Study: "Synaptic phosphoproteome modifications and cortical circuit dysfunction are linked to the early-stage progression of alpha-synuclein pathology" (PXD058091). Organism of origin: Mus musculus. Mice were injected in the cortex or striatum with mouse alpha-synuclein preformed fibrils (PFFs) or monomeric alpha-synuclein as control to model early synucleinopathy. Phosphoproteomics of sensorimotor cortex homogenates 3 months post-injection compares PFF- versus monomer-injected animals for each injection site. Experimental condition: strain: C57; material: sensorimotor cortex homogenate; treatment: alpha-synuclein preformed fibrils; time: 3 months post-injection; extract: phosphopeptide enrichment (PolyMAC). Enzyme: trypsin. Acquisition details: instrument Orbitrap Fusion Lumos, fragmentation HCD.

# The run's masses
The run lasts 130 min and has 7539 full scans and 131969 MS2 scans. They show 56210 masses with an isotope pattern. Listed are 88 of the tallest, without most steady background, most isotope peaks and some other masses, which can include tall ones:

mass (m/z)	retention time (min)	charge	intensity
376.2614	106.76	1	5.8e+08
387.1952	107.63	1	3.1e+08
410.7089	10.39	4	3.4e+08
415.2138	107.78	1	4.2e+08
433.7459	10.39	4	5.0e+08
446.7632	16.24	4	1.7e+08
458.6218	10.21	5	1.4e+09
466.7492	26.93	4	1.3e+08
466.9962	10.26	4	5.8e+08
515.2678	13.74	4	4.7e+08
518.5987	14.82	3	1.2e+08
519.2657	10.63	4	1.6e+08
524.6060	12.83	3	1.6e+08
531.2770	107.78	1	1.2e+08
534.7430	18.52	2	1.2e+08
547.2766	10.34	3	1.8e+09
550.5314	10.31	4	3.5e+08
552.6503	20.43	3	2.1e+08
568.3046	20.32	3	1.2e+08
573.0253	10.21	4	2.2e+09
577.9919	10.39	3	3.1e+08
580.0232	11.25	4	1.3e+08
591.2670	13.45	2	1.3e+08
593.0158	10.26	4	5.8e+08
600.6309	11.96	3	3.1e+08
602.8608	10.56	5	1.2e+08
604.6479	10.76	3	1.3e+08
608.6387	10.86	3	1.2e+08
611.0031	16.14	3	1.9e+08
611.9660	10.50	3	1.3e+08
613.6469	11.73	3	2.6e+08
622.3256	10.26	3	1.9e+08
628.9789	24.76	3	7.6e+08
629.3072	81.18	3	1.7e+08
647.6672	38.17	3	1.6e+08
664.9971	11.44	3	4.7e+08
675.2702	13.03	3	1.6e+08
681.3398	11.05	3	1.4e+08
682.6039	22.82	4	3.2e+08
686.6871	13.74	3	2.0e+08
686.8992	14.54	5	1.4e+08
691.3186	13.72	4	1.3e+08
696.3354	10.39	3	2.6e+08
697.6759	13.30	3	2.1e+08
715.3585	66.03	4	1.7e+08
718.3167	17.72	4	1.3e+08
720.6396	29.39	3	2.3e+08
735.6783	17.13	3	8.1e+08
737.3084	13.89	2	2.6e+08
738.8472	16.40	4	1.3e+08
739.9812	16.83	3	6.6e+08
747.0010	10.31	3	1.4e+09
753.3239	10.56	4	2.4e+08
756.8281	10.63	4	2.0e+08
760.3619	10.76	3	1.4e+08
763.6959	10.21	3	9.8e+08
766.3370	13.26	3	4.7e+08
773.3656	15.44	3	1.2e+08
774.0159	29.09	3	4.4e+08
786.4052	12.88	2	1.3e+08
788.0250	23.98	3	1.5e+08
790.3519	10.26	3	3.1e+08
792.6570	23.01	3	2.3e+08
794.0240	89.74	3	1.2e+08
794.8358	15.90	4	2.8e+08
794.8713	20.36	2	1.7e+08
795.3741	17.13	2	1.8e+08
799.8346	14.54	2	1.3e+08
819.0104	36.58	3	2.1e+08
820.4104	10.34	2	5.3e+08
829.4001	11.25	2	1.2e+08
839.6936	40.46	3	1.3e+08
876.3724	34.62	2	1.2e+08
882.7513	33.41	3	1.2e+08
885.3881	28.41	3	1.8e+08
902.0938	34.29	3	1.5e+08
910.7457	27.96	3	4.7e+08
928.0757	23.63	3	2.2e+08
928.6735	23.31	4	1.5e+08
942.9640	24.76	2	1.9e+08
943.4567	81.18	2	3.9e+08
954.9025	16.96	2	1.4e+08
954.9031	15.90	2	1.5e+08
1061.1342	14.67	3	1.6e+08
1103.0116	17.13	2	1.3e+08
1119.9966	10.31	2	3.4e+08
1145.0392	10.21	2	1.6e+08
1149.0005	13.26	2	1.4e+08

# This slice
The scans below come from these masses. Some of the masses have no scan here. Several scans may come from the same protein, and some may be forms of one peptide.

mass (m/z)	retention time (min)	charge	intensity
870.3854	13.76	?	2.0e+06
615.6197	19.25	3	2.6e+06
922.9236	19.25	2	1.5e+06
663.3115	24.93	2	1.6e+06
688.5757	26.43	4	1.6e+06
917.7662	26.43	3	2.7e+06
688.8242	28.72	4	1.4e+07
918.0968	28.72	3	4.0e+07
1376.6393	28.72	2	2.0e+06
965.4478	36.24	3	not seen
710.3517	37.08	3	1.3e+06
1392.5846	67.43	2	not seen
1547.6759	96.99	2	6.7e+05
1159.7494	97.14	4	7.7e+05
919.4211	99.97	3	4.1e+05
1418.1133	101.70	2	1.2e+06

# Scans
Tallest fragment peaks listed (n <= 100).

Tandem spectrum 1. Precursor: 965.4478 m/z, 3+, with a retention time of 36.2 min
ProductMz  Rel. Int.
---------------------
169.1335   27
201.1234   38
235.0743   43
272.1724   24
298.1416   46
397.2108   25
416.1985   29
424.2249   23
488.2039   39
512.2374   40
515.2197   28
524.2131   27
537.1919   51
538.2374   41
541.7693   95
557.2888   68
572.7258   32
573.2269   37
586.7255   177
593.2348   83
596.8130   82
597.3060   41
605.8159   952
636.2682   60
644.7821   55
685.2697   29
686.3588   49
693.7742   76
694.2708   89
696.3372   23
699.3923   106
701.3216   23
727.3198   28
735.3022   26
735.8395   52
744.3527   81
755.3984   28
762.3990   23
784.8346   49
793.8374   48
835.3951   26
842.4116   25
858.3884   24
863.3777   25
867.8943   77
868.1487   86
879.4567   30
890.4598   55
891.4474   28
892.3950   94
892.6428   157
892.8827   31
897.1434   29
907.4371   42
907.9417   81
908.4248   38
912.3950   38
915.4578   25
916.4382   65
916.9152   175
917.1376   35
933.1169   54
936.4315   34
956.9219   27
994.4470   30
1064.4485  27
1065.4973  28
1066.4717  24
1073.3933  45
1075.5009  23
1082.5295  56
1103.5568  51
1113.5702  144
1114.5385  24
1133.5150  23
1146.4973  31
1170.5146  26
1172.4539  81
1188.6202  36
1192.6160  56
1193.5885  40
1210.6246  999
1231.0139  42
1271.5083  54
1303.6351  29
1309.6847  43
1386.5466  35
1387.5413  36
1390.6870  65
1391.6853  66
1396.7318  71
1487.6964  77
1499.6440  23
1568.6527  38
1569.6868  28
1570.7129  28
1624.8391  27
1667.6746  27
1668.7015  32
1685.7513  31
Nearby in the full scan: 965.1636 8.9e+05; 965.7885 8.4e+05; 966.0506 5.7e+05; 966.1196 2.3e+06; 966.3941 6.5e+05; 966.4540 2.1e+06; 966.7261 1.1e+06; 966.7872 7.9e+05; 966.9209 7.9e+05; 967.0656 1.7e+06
Matched peaks: no ion series assigned
Likeliest peptide: no reliable match

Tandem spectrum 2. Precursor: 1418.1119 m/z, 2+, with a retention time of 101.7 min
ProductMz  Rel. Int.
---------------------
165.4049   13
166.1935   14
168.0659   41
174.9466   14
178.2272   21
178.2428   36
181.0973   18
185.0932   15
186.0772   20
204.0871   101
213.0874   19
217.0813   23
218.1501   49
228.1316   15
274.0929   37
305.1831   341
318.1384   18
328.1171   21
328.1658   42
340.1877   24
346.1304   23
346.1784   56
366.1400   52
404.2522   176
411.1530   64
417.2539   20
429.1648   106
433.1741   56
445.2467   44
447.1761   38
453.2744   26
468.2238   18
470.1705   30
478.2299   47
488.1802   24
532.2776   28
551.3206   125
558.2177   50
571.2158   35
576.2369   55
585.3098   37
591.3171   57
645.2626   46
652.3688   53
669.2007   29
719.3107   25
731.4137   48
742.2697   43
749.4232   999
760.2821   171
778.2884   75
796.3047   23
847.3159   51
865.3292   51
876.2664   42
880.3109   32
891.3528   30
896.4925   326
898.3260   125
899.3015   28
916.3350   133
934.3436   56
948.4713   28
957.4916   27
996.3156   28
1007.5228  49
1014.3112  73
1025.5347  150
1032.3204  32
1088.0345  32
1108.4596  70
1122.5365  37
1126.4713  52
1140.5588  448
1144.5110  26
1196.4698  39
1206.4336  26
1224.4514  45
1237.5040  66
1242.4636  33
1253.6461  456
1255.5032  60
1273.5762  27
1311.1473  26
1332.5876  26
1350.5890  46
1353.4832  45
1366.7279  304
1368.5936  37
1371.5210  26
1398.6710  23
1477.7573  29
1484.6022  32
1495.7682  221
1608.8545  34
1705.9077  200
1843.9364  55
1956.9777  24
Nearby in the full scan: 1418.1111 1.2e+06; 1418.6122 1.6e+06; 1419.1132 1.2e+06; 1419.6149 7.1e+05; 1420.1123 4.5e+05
Matched peaks: 218.15 y2 +AK | 305.18 y3 +S | 404.25 y4 +V | 551.32 y5 +F | 652.37 y6 +T | 749.42 y7 +P | 896.49 y8 +F | 1025.53 y9 +E | 1140.56 y10 +D | 1253.65 y11 +I | 1366.73 y12 +I | 1495.77 y13 +E | 1608.85 y14 +I | 1705.91 y15 +P | 217.08 b2 +ES | 346.13 b3 +E | 447.18 b4 +T | 796.30 b7 +FSD | 731.41 y7-H2O | 1007.52 y9-H2O | 1477.76 y13-H2O | 328.12 b3-H2O | 429.16 b4-H2O | 576.24 b5-H2O | 778.29 b7-H2O | 865.33 b8-H3PO4 | 1032.32 b9-H3PO4 | 1242.46 b11-H3PO4 | 1484.60 b13-H3PO4 | 328.17 FPT-H2O internal | 340.19 PIE internal | 346.18 FPT internal | 445.25 PTFV internal | 453.27 PIEI internal | 532.28 PTFVS internal
Likeliest peptide: ESETFSDS(ph)S(ph)PIEIIDEFPTFVSAK
Estimated probability: 0.55
Alternatives: ESETFS(ph)DSS(ph)PIEIIDEFPTFVSAK (0.35)
The doubt is over which residue is modified.
From: Reticulon-4 (Rtn4, Q99P72)

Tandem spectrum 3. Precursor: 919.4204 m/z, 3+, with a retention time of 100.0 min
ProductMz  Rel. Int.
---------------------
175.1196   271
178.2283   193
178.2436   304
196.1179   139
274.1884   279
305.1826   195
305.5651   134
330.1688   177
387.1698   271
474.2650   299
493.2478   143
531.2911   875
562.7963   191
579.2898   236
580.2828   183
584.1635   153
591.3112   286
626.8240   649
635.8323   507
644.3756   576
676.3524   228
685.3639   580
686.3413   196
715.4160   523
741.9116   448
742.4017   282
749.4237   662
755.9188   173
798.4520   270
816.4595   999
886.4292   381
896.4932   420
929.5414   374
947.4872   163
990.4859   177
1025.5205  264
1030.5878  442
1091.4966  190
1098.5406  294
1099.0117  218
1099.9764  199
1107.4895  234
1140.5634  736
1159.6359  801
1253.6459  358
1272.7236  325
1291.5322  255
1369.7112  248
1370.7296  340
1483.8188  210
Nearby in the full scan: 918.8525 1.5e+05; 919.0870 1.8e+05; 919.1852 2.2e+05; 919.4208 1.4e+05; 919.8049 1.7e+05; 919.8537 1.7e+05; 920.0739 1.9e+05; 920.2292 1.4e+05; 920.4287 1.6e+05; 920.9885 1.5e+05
Matched peaks: 305.18 y3 +SAK | 749.42 y7 | 896.49 y8 +F | 1140.56 y10 +DE | 1253.65 y11 +I | 1291.53 b12-H3PO4 | 886.43 parent-H3PO4³⁺
Likeliest peptide: ESETFSDSS(ph)PIEIIDEFPTFVSAK with an M+1 precursor
Estimated probability: 0.35
Alternatives: ES(ph)ETFSDSSPIEIIDEFPTFVSAK with an M+1 precursor (0.15); ESETFS(ph)DSSPIEIIDEFPTFVSAK with an M+1 precursor (0.15); ESET(ph)FSDSSPIEIIDEFPTFVSAK with an M+1 precursor (0.15)
The doubt is over which residue is modified.
From: Reticulon-4 (Rtn4, Q99P72), if the peptide is right

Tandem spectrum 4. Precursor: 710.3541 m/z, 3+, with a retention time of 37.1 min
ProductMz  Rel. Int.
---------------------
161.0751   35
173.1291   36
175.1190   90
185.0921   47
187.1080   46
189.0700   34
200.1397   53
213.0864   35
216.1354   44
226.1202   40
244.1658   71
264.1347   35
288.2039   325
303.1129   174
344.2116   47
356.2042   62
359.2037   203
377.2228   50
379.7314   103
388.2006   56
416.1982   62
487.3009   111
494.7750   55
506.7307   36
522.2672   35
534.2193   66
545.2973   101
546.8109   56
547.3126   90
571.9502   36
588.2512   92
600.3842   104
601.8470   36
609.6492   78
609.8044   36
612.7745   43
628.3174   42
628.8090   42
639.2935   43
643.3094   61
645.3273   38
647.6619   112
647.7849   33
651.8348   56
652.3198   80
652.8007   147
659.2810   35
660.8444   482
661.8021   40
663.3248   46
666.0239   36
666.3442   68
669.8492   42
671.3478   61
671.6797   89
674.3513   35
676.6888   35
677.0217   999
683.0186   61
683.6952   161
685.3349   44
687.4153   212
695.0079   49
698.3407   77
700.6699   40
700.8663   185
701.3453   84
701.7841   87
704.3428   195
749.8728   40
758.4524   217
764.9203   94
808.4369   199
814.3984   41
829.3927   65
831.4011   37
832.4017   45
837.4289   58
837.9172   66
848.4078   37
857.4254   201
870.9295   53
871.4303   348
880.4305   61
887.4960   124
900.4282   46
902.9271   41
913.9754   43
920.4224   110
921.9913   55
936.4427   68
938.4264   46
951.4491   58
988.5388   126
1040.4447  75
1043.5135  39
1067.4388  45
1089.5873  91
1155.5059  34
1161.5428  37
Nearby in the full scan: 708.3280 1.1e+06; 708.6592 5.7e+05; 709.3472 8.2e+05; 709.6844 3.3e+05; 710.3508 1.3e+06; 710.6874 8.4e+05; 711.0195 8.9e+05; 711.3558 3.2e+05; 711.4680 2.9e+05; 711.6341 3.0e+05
Matched peaks: 175.12 y1 +R | 359.20 y3 +PS | 487.30 y4 +K | 600.38 y5 +L | 687.42 y6 +S | 344.21 y6²⁺ | 758.45 y7 +A | 379.73 y7²⁺ | 887.50 y8 +E | 988.54 y9 +T | 494.78 y9²⁺ | 1089.59 y10 +T | 545.30 y10²⁺ | 601.85 y11²⁺ +I | 749.87 y13²⁺ +S(ph)E | 857.43 y15²⁺ +SK | 913.98 y16²⁺ +I | 609.65 y16³⁺ | 647.66 y17³⁺ +N | 189.07 b2 +GM | 303.11 b3 +N | 416.20 b4 +I | 1040.44 b9 | 700.87 y13-H3PO4²⁺ | 764.92 y14-H3PO4²⁺ | 808.44 y15-H3PO4²⁺ | 848.41 y15-H2O²⁺ | 921.99 y17-H3PO4²⁺ | 829.39 b8-H3PO4 | 1043.51 b10-H3PO4 | 522.27 b10-H3PO4²⁺ | 612.77 b11-H2O²⁺ | 161.08 a2 | 388.20 a4 | 704.34 parent-H2O³⁺
Likeliest peptide: GMNISKS(ph)EITTEASLKPSR
Estimated probability: 0.99
From: Anoctamin-3 (Ano3, A2AHL1)

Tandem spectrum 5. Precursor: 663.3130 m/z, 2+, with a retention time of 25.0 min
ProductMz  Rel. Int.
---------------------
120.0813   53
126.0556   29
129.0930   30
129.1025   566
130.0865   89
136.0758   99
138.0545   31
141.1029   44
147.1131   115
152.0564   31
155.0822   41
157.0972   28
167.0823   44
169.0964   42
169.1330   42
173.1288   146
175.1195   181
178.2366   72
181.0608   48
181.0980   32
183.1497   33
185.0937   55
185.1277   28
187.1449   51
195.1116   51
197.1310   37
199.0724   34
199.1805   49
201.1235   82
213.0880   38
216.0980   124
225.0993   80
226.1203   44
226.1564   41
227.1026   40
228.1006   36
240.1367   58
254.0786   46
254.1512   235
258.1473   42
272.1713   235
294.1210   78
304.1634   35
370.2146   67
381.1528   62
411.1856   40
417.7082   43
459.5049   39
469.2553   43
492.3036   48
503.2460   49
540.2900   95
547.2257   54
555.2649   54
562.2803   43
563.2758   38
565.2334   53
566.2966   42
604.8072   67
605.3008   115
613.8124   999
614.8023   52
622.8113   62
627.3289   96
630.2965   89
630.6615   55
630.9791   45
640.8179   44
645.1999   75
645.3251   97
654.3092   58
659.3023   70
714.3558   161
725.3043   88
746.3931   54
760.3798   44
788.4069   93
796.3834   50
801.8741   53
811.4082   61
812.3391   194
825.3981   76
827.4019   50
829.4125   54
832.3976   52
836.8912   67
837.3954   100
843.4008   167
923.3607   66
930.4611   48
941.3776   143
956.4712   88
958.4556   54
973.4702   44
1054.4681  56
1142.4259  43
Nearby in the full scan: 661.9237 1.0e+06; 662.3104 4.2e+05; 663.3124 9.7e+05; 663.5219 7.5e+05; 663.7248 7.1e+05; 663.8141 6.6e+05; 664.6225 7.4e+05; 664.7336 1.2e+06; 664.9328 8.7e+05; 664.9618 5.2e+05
Matched peaks: 175.12 y1 +R | 272.17 y2 +P | 725.30 y7 | 812.34 y8 +S | 941.38 y9 +E | 1054.47 y10 +L | 469.26 y5-H3PO4 | 540.29 y6-H3PO4 | 627.33 y7-H3PO4 | 714.36 y8-H3PO4 | 843.40 y9-H3PO4 | 923.36 y9-H2O | 254.15 b3-H2O | 956.47 b11-H3PO4 | 654.31 parent-H2O²⁺
Likeliest peptide: ASLLESSAAGS(ph)PR
Estimated probability: 0.99
From: A-kinase anchor protein 5 (Akap5, D3YVF0)

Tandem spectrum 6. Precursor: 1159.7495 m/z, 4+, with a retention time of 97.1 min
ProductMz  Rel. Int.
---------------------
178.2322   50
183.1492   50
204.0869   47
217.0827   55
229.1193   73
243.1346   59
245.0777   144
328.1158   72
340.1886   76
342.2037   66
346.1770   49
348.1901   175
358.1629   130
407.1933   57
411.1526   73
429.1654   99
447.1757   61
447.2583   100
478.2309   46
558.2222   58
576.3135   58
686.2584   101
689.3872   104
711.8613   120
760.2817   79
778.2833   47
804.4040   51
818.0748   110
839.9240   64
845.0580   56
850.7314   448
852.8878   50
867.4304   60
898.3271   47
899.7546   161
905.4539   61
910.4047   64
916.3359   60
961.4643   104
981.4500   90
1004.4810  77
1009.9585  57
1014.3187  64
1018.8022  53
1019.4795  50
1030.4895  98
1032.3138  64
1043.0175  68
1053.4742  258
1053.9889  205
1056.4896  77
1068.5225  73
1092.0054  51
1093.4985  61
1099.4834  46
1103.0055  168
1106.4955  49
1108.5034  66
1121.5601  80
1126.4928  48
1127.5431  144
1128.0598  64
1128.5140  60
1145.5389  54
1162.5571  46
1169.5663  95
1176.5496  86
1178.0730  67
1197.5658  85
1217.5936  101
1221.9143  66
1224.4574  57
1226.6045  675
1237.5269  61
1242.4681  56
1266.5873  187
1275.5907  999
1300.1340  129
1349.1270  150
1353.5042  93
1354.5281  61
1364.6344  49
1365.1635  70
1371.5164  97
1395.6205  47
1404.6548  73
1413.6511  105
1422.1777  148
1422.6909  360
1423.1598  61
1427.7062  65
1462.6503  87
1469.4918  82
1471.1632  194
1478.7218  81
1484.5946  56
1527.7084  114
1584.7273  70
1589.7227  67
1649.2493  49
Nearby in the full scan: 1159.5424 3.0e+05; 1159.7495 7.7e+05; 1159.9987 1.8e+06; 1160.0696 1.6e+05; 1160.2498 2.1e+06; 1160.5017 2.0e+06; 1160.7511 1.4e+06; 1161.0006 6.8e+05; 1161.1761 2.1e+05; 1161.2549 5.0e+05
Matched peaks: 348.19 y3 +SNK | 447.26 y4 +V | 689.39 y6 +LE | 804.40 y7 +D | 905.45 y8 +T | 1068.52 y9 +Y | 1197.57 y10 +E | 711.86 y12²⁺ +PK | 1589.72 y13 +S(ph) | 852.89 y14²⁺ +D | 1009.96 y17²⁺ +AKD | 1053.47 y18²⁺ +S | 1103.01 y19²⁺ +V | 1176.55 y20²⁺ +F | 1275.59 y22²⁺ +PT | 850.73 y22³⁺ | 1349.13 y23²⁺ +F | 899.75 y23³⁺ | 1413.65 y24²⁺ +E | 1471.16 y25²⁺ +D | 1527.71 y26²⁺ +I | 1018.80 y26³⁺ | 1056.49 y27³⁺ +I | 1169.57 y30³⁺ +PIE | 217.08 b2 +ES | 447.18 b4 +ET | 1469.49 b12 | 1004.48 y18-H3PO4²⁺ | 1127.54 y20-H3PO4²⁺ | 1178.07 y21-H3PO4²⁺ | 1226.60 y22-H3PO4²⁺ | 1266.59 y22-H2O²⁺ | 1300.13 y23-H3PO4²⁺ | 1404.65 y24-H2O²⁺ | 1422.18 y25-H3PO4²⁺ | 1462.65 y25-NH3²⁺ | 1478.72 y26-H3PO4²⁺ | 328.12 b3-H2O | 429.17 b4-H2O | 778.28 b7-H3PO4 | 1032.31 b9-H3PO4 | 1242.47 b11-H3PO4 | 1371.52 b12-H3PO4 | 1484.59 b13-H3PO4 | 229.12 ID internal | 243.13 IE internal | 245.08 DE internal | 340.19 PIE internal | 342.20 IID internal | 346.18 FPT internal | 358.16 IDE internal | 1422.69 y25-H3PO4²⁺ 13C
Likeliest peptide: ESETFS(ph)DSS(ph)PIEIIDEFPTFVSAKDDS(ph)PKEYTDLEVSNK
Estimated probability: 0.45
Alternatives: ESETFSDS(ph)S(ph)PIEIIDEFPTFVSAKDDS(ph)PKEYTDLEVSNK (0.35); ESETFS(ph)DS(ph)SPIEIIDEFPTFVSAKDDS(ph)PKEYTDLEVSNK (0.10)
The doubt is over which residue is modified.
From: Reticulon-4 (Rtn4, Q99P72)

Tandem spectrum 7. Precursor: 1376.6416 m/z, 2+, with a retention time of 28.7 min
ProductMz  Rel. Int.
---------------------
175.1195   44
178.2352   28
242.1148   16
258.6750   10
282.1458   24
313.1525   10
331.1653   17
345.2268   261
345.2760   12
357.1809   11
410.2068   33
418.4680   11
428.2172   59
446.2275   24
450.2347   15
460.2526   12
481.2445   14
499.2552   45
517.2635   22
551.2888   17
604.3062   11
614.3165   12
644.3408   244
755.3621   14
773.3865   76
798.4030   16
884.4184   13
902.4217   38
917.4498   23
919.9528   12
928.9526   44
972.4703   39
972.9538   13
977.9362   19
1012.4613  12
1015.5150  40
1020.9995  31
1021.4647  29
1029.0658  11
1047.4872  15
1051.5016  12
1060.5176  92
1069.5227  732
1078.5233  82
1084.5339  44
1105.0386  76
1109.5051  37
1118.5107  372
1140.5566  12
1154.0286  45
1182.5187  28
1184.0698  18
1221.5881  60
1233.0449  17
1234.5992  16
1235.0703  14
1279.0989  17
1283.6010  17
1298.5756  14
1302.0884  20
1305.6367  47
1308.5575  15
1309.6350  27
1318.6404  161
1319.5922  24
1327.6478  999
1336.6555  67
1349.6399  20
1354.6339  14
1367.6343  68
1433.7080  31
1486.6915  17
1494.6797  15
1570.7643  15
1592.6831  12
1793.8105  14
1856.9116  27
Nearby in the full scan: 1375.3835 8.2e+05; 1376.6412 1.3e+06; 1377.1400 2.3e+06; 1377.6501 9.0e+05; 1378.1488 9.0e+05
Matched peaks: 175.12 y1 +R | 345.23 y3 +GI | 460.25 y4 +N(deam) | 644.34 y6 +PS | 773.39 y7 +E | 902.42 y8 +E | 1015.52 y9 +L | 1182.52 y10 +S(ph) | 977.94 y17²⁺ | 1021.46 y18²⁺ +S | 1118.51 y20²⁺ +PP | 1154.03 y21²⁺ +A | 1283.60 y24²⁺ +TSA | 446.23 b5 | 517.26 b6 +A | 614.32 b7 +P | 798.40 b9 +PS | 1305.64 b14 | 1433.71 b15 +Q | 1570.76 b16 +H | 1233.04 b24²⁺ | 755.36 y7-H2O | 884.42 y8-H2O | 1084.53 y10-H3PO4 | 1221.59 y11-H3PO4 | 1349.64 y12-H3PO4 | 1486.69 y13-H3PO4 | 1856.91 y17-H3PO4 | 928.95 y17-H3PO4²⁺ | 972.47 y18-H3PO4²⁺ | 1012.46 y18-H2O²⁺ | 1021.00 y19-H3PO4²⁺ | 1069.52 y20-H3PO4²⁺ | 1109.51 y20-H2O²⁺ | 1105.04 y21-H3PO4²⁺ | 1140.56 y22-H3PO4²⁺ | 1184.07 y23-H3PO4²⁺ | 1234.60 y24-H3PO4²⁺ | 357.18 b4-H2O | 428.22 b5-H2O | 499.26 b6-H2O | 1327.65 parent-H3PO4²⁺ | 1367.63 parent-H2O²⁺ | 282.15 PPS internal | 331.17 TSAA internal | 450.23 PPSPA internal | 551.29 PPSPAT internal
Likeliest peptide: SVTSAAPPSPATTHQHS(ph)LEEPSN(deam)GIR
Estimated probability: 0.90
From: A-kinase anchor protein 5 (Akap5, D3YVF0)

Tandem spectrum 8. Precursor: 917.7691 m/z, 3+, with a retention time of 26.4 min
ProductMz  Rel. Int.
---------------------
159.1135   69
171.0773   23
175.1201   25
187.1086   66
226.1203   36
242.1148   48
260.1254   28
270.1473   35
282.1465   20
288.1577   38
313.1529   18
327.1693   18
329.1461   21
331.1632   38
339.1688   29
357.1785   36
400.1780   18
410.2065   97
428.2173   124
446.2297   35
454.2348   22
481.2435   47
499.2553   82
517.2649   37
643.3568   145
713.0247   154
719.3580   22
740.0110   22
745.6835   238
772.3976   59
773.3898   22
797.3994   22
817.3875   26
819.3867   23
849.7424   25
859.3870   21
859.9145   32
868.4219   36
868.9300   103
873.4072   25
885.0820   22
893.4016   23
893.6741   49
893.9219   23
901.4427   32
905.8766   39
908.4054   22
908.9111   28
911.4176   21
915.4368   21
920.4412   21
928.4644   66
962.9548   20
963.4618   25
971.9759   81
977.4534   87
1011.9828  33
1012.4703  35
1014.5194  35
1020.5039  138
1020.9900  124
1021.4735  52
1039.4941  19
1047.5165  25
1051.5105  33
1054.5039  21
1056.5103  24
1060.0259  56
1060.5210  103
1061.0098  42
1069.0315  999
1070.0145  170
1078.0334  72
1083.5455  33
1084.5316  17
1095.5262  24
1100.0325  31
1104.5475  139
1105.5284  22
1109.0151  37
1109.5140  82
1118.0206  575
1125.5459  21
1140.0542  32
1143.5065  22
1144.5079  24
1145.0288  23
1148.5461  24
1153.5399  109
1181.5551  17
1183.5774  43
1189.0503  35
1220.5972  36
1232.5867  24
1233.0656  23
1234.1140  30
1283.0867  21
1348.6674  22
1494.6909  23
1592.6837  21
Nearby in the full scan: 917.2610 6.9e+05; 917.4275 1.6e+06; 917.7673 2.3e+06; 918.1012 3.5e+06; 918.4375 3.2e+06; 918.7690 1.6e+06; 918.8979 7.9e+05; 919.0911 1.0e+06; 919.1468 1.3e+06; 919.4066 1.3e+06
Relative to scan 7, this peptide measures about 0.98 Da lighter. The peaks in common include scan 7's b5, b6 and y1. Moved by the same mass, divided by the ion's charge: that scan's y6 to 643.36, y7 to 772.40, y8 to 901.44, y9 to 1014.52, y17²⁺ to 977.45.
Matched peaks: 175.12 y1 +R | 643.36 y6 | 772.40 y7 +E | 901.44 y8 +E | 1014.52 y9 +L | 893.40 y15²⁺ | 977.45 y17²⁺ +PA | 1118.02 y20²⁺ +PPS | 1153.54 y21²⁺ +A | 1189.05 y22²⁺ +A | 1232.59 y23²⁺ +S | 1283.09 y24²⁺ +T | 187.11 b2 +SV | 288.16 b3 +T | 446.23 b5 +SA | 517.26 b6 +A | 1083.55 y10-H3PO4 | 1220.60 y11-H3PO4 | 1348.67 y12-H3PO4 | 928.46 y17-H3PO4²⁺ | 971.98 y18-H3PO4²⁺ | 1020.50 y19-H3PO4²⁺ | 1069.03 y20-H3PO4²⁺ | 1109.02 y20-H2O²⁺ | 1109.51 y20-NH3²⁺ | 1104.55 y21-H3PO4²⁺ | 1145.03 y21-NH3²⁺ | 1140.05 y22-H3PO4²⁺ | 1234.11 y24-H3PO4²⁺ | 270.15 b3-H2O | 357.18 b4-H2O | 428.22 b5-H2O | 499.26 b6-H2O | 1054.50 b21-H3PO4²⁺ | 1183.58 b24-H3PO4²⁺ | 159.11 a2 | 242.11 TSA-H2O internal | 260.13 TSA internal | 282.15 PPS internal | 327.17 SAAP internal | 331.16 TSAA internal | 454.23 PSPAT internal
Likeliest peptide: SVTSAAPPSPATTHQHS(ph)LEEPSNGIR
Estimated probability: 0.95
From: A-kinase anchor protein 5 (Akap5, D3YVF0)

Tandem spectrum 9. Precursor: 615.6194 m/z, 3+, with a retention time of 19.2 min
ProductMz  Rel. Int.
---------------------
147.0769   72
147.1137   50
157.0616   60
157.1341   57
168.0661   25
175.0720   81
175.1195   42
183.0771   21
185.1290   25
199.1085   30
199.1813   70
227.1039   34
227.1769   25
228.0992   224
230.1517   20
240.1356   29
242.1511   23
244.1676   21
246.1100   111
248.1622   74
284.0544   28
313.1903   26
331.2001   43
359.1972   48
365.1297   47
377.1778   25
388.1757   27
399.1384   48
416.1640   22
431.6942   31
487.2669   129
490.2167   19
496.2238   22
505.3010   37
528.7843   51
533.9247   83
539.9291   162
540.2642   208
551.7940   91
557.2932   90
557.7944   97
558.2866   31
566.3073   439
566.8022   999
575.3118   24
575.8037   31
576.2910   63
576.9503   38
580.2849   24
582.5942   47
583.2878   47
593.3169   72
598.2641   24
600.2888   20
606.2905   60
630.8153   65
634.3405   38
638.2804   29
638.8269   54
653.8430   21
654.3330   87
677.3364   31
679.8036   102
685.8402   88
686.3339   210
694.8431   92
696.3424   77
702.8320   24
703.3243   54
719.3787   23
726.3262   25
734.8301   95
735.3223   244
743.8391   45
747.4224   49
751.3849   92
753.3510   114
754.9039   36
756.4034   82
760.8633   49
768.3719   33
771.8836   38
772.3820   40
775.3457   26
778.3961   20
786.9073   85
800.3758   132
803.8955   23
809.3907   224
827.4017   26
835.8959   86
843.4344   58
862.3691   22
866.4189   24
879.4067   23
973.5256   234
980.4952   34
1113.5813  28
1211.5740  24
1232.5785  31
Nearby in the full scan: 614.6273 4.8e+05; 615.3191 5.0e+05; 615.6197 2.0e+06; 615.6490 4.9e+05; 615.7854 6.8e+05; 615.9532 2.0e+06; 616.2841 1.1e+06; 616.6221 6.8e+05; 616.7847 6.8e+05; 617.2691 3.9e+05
Matched peaks: 147.11 y1 +K | 248.16 y2 +T | 505.30 y4 +KE | 634.34 y5 +E | 747.42 y6 +L | 973.53 y8 +PE | 487.27 y8²⁺ | 1211.57 y10 +GT(ph) | 606.29 y10²⁺ | 679.80 y11²⁺ +M(ox) | 743.84 y12²⁺ +Q | 800.38 y13²⁺ +I | 835.90 y14²⁺ +A | 879.41 y15²⁺ +S | 175.07 b2 +SS | 246.11 b3 +A | 359.20 b4 +I | 734.83 b13²⁺ | 230.15 y2-H2O | 528.78 y9-H3PO4²⁺ | 1113.58 y10-H3PO4 | 557.29 y10-H3PO4²⁺ | 630.82 y11-H3PO4²⁺ | 694.84 y12-H3PO4²⁺ | 735.32 y12-NH3²⁺ | 751.38 y13-H3PO4²⁺ | 768.37 y13-CH4SO²⁺ | 786.91 y14-H3PO4²⁺ | 803.90 y14-CH4SO²⁺ | 157.06 b2-H2O | 228.10 b3-H2O | 685.84 b13-H3PO4²⁺ | 147.08 a2 | 331.20 a4 | 313.19 AIQ internal | 557.79 y10-H3PO4²⁺ 13C
Likeliest peptide: SSAIQM(ox)GT(ph)PELEKETK
Estimated probability: 0.99
From: A-kinase anchor protein 5 (Akap5, D3YVF0)

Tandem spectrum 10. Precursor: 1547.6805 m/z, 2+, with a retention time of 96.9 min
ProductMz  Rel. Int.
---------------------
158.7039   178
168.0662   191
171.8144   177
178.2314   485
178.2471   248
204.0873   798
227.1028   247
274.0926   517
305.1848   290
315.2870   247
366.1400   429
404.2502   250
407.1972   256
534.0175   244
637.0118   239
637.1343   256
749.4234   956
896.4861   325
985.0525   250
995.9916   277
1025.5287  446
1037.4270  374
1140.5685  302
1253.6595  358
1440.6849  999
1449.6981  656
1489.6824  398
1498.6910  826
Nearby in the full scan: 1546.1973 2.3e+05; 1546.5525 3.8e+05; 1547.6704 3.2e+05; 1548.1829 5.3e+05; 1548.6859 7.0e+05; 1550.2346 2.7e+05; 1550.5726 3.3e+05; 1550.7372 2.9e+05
Matched peaks: 305.18 y3 +SAK | 404.25 y4 +V | 749.42 y7 +PTF | 896.49 y8 +F | 1025.53 y9 +E | 1140.57 y10 +D | 1253.66 y11 +I | 1037.43 b9-H3PO4 | 1498.69 parent-H3PO4²⁺
Likeliest peptide: MKESETFS(ph)DSS(ph)PIEIIDEFPTFVSAK
Estimated probability: 0.20
Alternatives: MKES(ph)ETFSDSS(ph)PIEIIDEFPTFVSAK (0.20); MKESETFSDS(ph)S(ph)PIEIIDEFPTFVSAK (0.10); MKES(ph)ETFSDS(ph)SPIEIIDEFPTFVSAK (0.10)
The doubt is over which residue is modified.
From: Reticulon-4 (Rtn4, Q99P72), if the peptide is right

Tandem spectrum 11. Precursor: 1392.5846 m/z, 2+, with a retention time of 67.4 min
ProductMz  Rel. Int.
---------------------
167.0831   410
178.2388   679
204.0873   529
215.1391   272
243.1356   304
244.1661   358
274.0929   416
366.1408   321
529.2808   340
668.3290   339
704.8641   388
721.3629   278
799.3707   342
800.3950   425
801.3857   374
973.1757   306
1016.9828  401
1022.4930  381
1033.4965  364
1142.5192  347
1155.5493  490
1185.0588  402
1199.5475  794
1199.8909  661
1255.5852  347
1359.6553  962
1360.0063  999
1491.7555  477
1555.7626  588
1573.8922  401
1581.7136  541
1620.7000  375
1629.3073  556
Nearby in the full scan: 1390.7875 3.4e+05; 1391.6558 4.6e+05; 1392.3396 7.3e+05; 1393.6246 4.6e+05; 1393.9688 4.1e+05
Matched peaks: no ion series assigned
Likeliest peptide: none found

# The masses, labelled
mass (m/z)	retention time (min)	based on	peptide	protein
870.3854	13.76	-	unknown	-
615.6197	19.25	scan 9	SSAIQM(ox)GT(ph)PELEKETK	Akap5
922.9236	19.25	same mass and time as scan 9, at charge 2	SSAIQM(ox)GT(ph)PELEKETK	Akap5
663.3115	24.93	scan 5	ASLLESSAAGS(ph)PR	Akap5
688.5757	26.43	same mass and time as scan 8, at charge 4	SVTSAAPPSPATTHQHS(ph)LEEPSNGIR	Akap5
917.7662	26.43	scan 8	SVTSAAPPSPATTHQHS(ph)LEEPSNGIR	Akap5
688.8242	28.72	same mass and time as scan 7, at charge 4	SVTSAAPPSPATTHQHS(ph)LEEPSN(deam)GIR	Akap5
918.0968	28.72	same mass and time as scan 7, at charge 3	SVTSAAPPSPATTHQHS(ph)LEEPSN(deam)GIR	Akap5
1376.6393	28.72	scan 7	SVTSAAPPSPATTHQHS(ph)LEEPSN(deam)GIR	Akap5
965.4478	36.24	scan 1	unknown	-
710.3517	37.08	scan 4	GMNISKS(ph)EITTEASLKPSR	Ano3
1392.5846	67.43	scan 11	unknown	-
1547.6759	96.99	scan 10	MKESETFS(ph)DSS(ph)PIEIIDEFPTFVSAK (only a guess)	Rtn4, if the peptide is right
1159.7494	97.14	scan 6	ESETFS(ph)DSS(ph)PIEIIDEFPTFVSAKDDS(ph)PKEYTDLEVSNK (site uncertain)	Rtn4
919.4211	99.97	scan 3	ESETFSDSS(ph)PIEIIDEFPTFVSAK with an M+1 precursor (only a guess)	Rtn4, if the peptide is right
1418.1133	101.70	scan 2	ESETFSDS(ph)S(ph)PIEIIDEFPTFVSAK (site uncertain)	Rtn4

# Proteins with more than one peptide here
- Scans 2 and 6: 2 peptides of Reticulon-4 (Rtn4, Q99P72). These scans cover residues 831-869 of its 1162 residues. Scans 3 and 10 may belong here too.
- Scans 5, 7, 8 and 9: 3 peptides of A-kinase anchor protein 5 (Akap5, D3YVF0). These scans cover residues 213-228 and 241-279 of its 745 residues.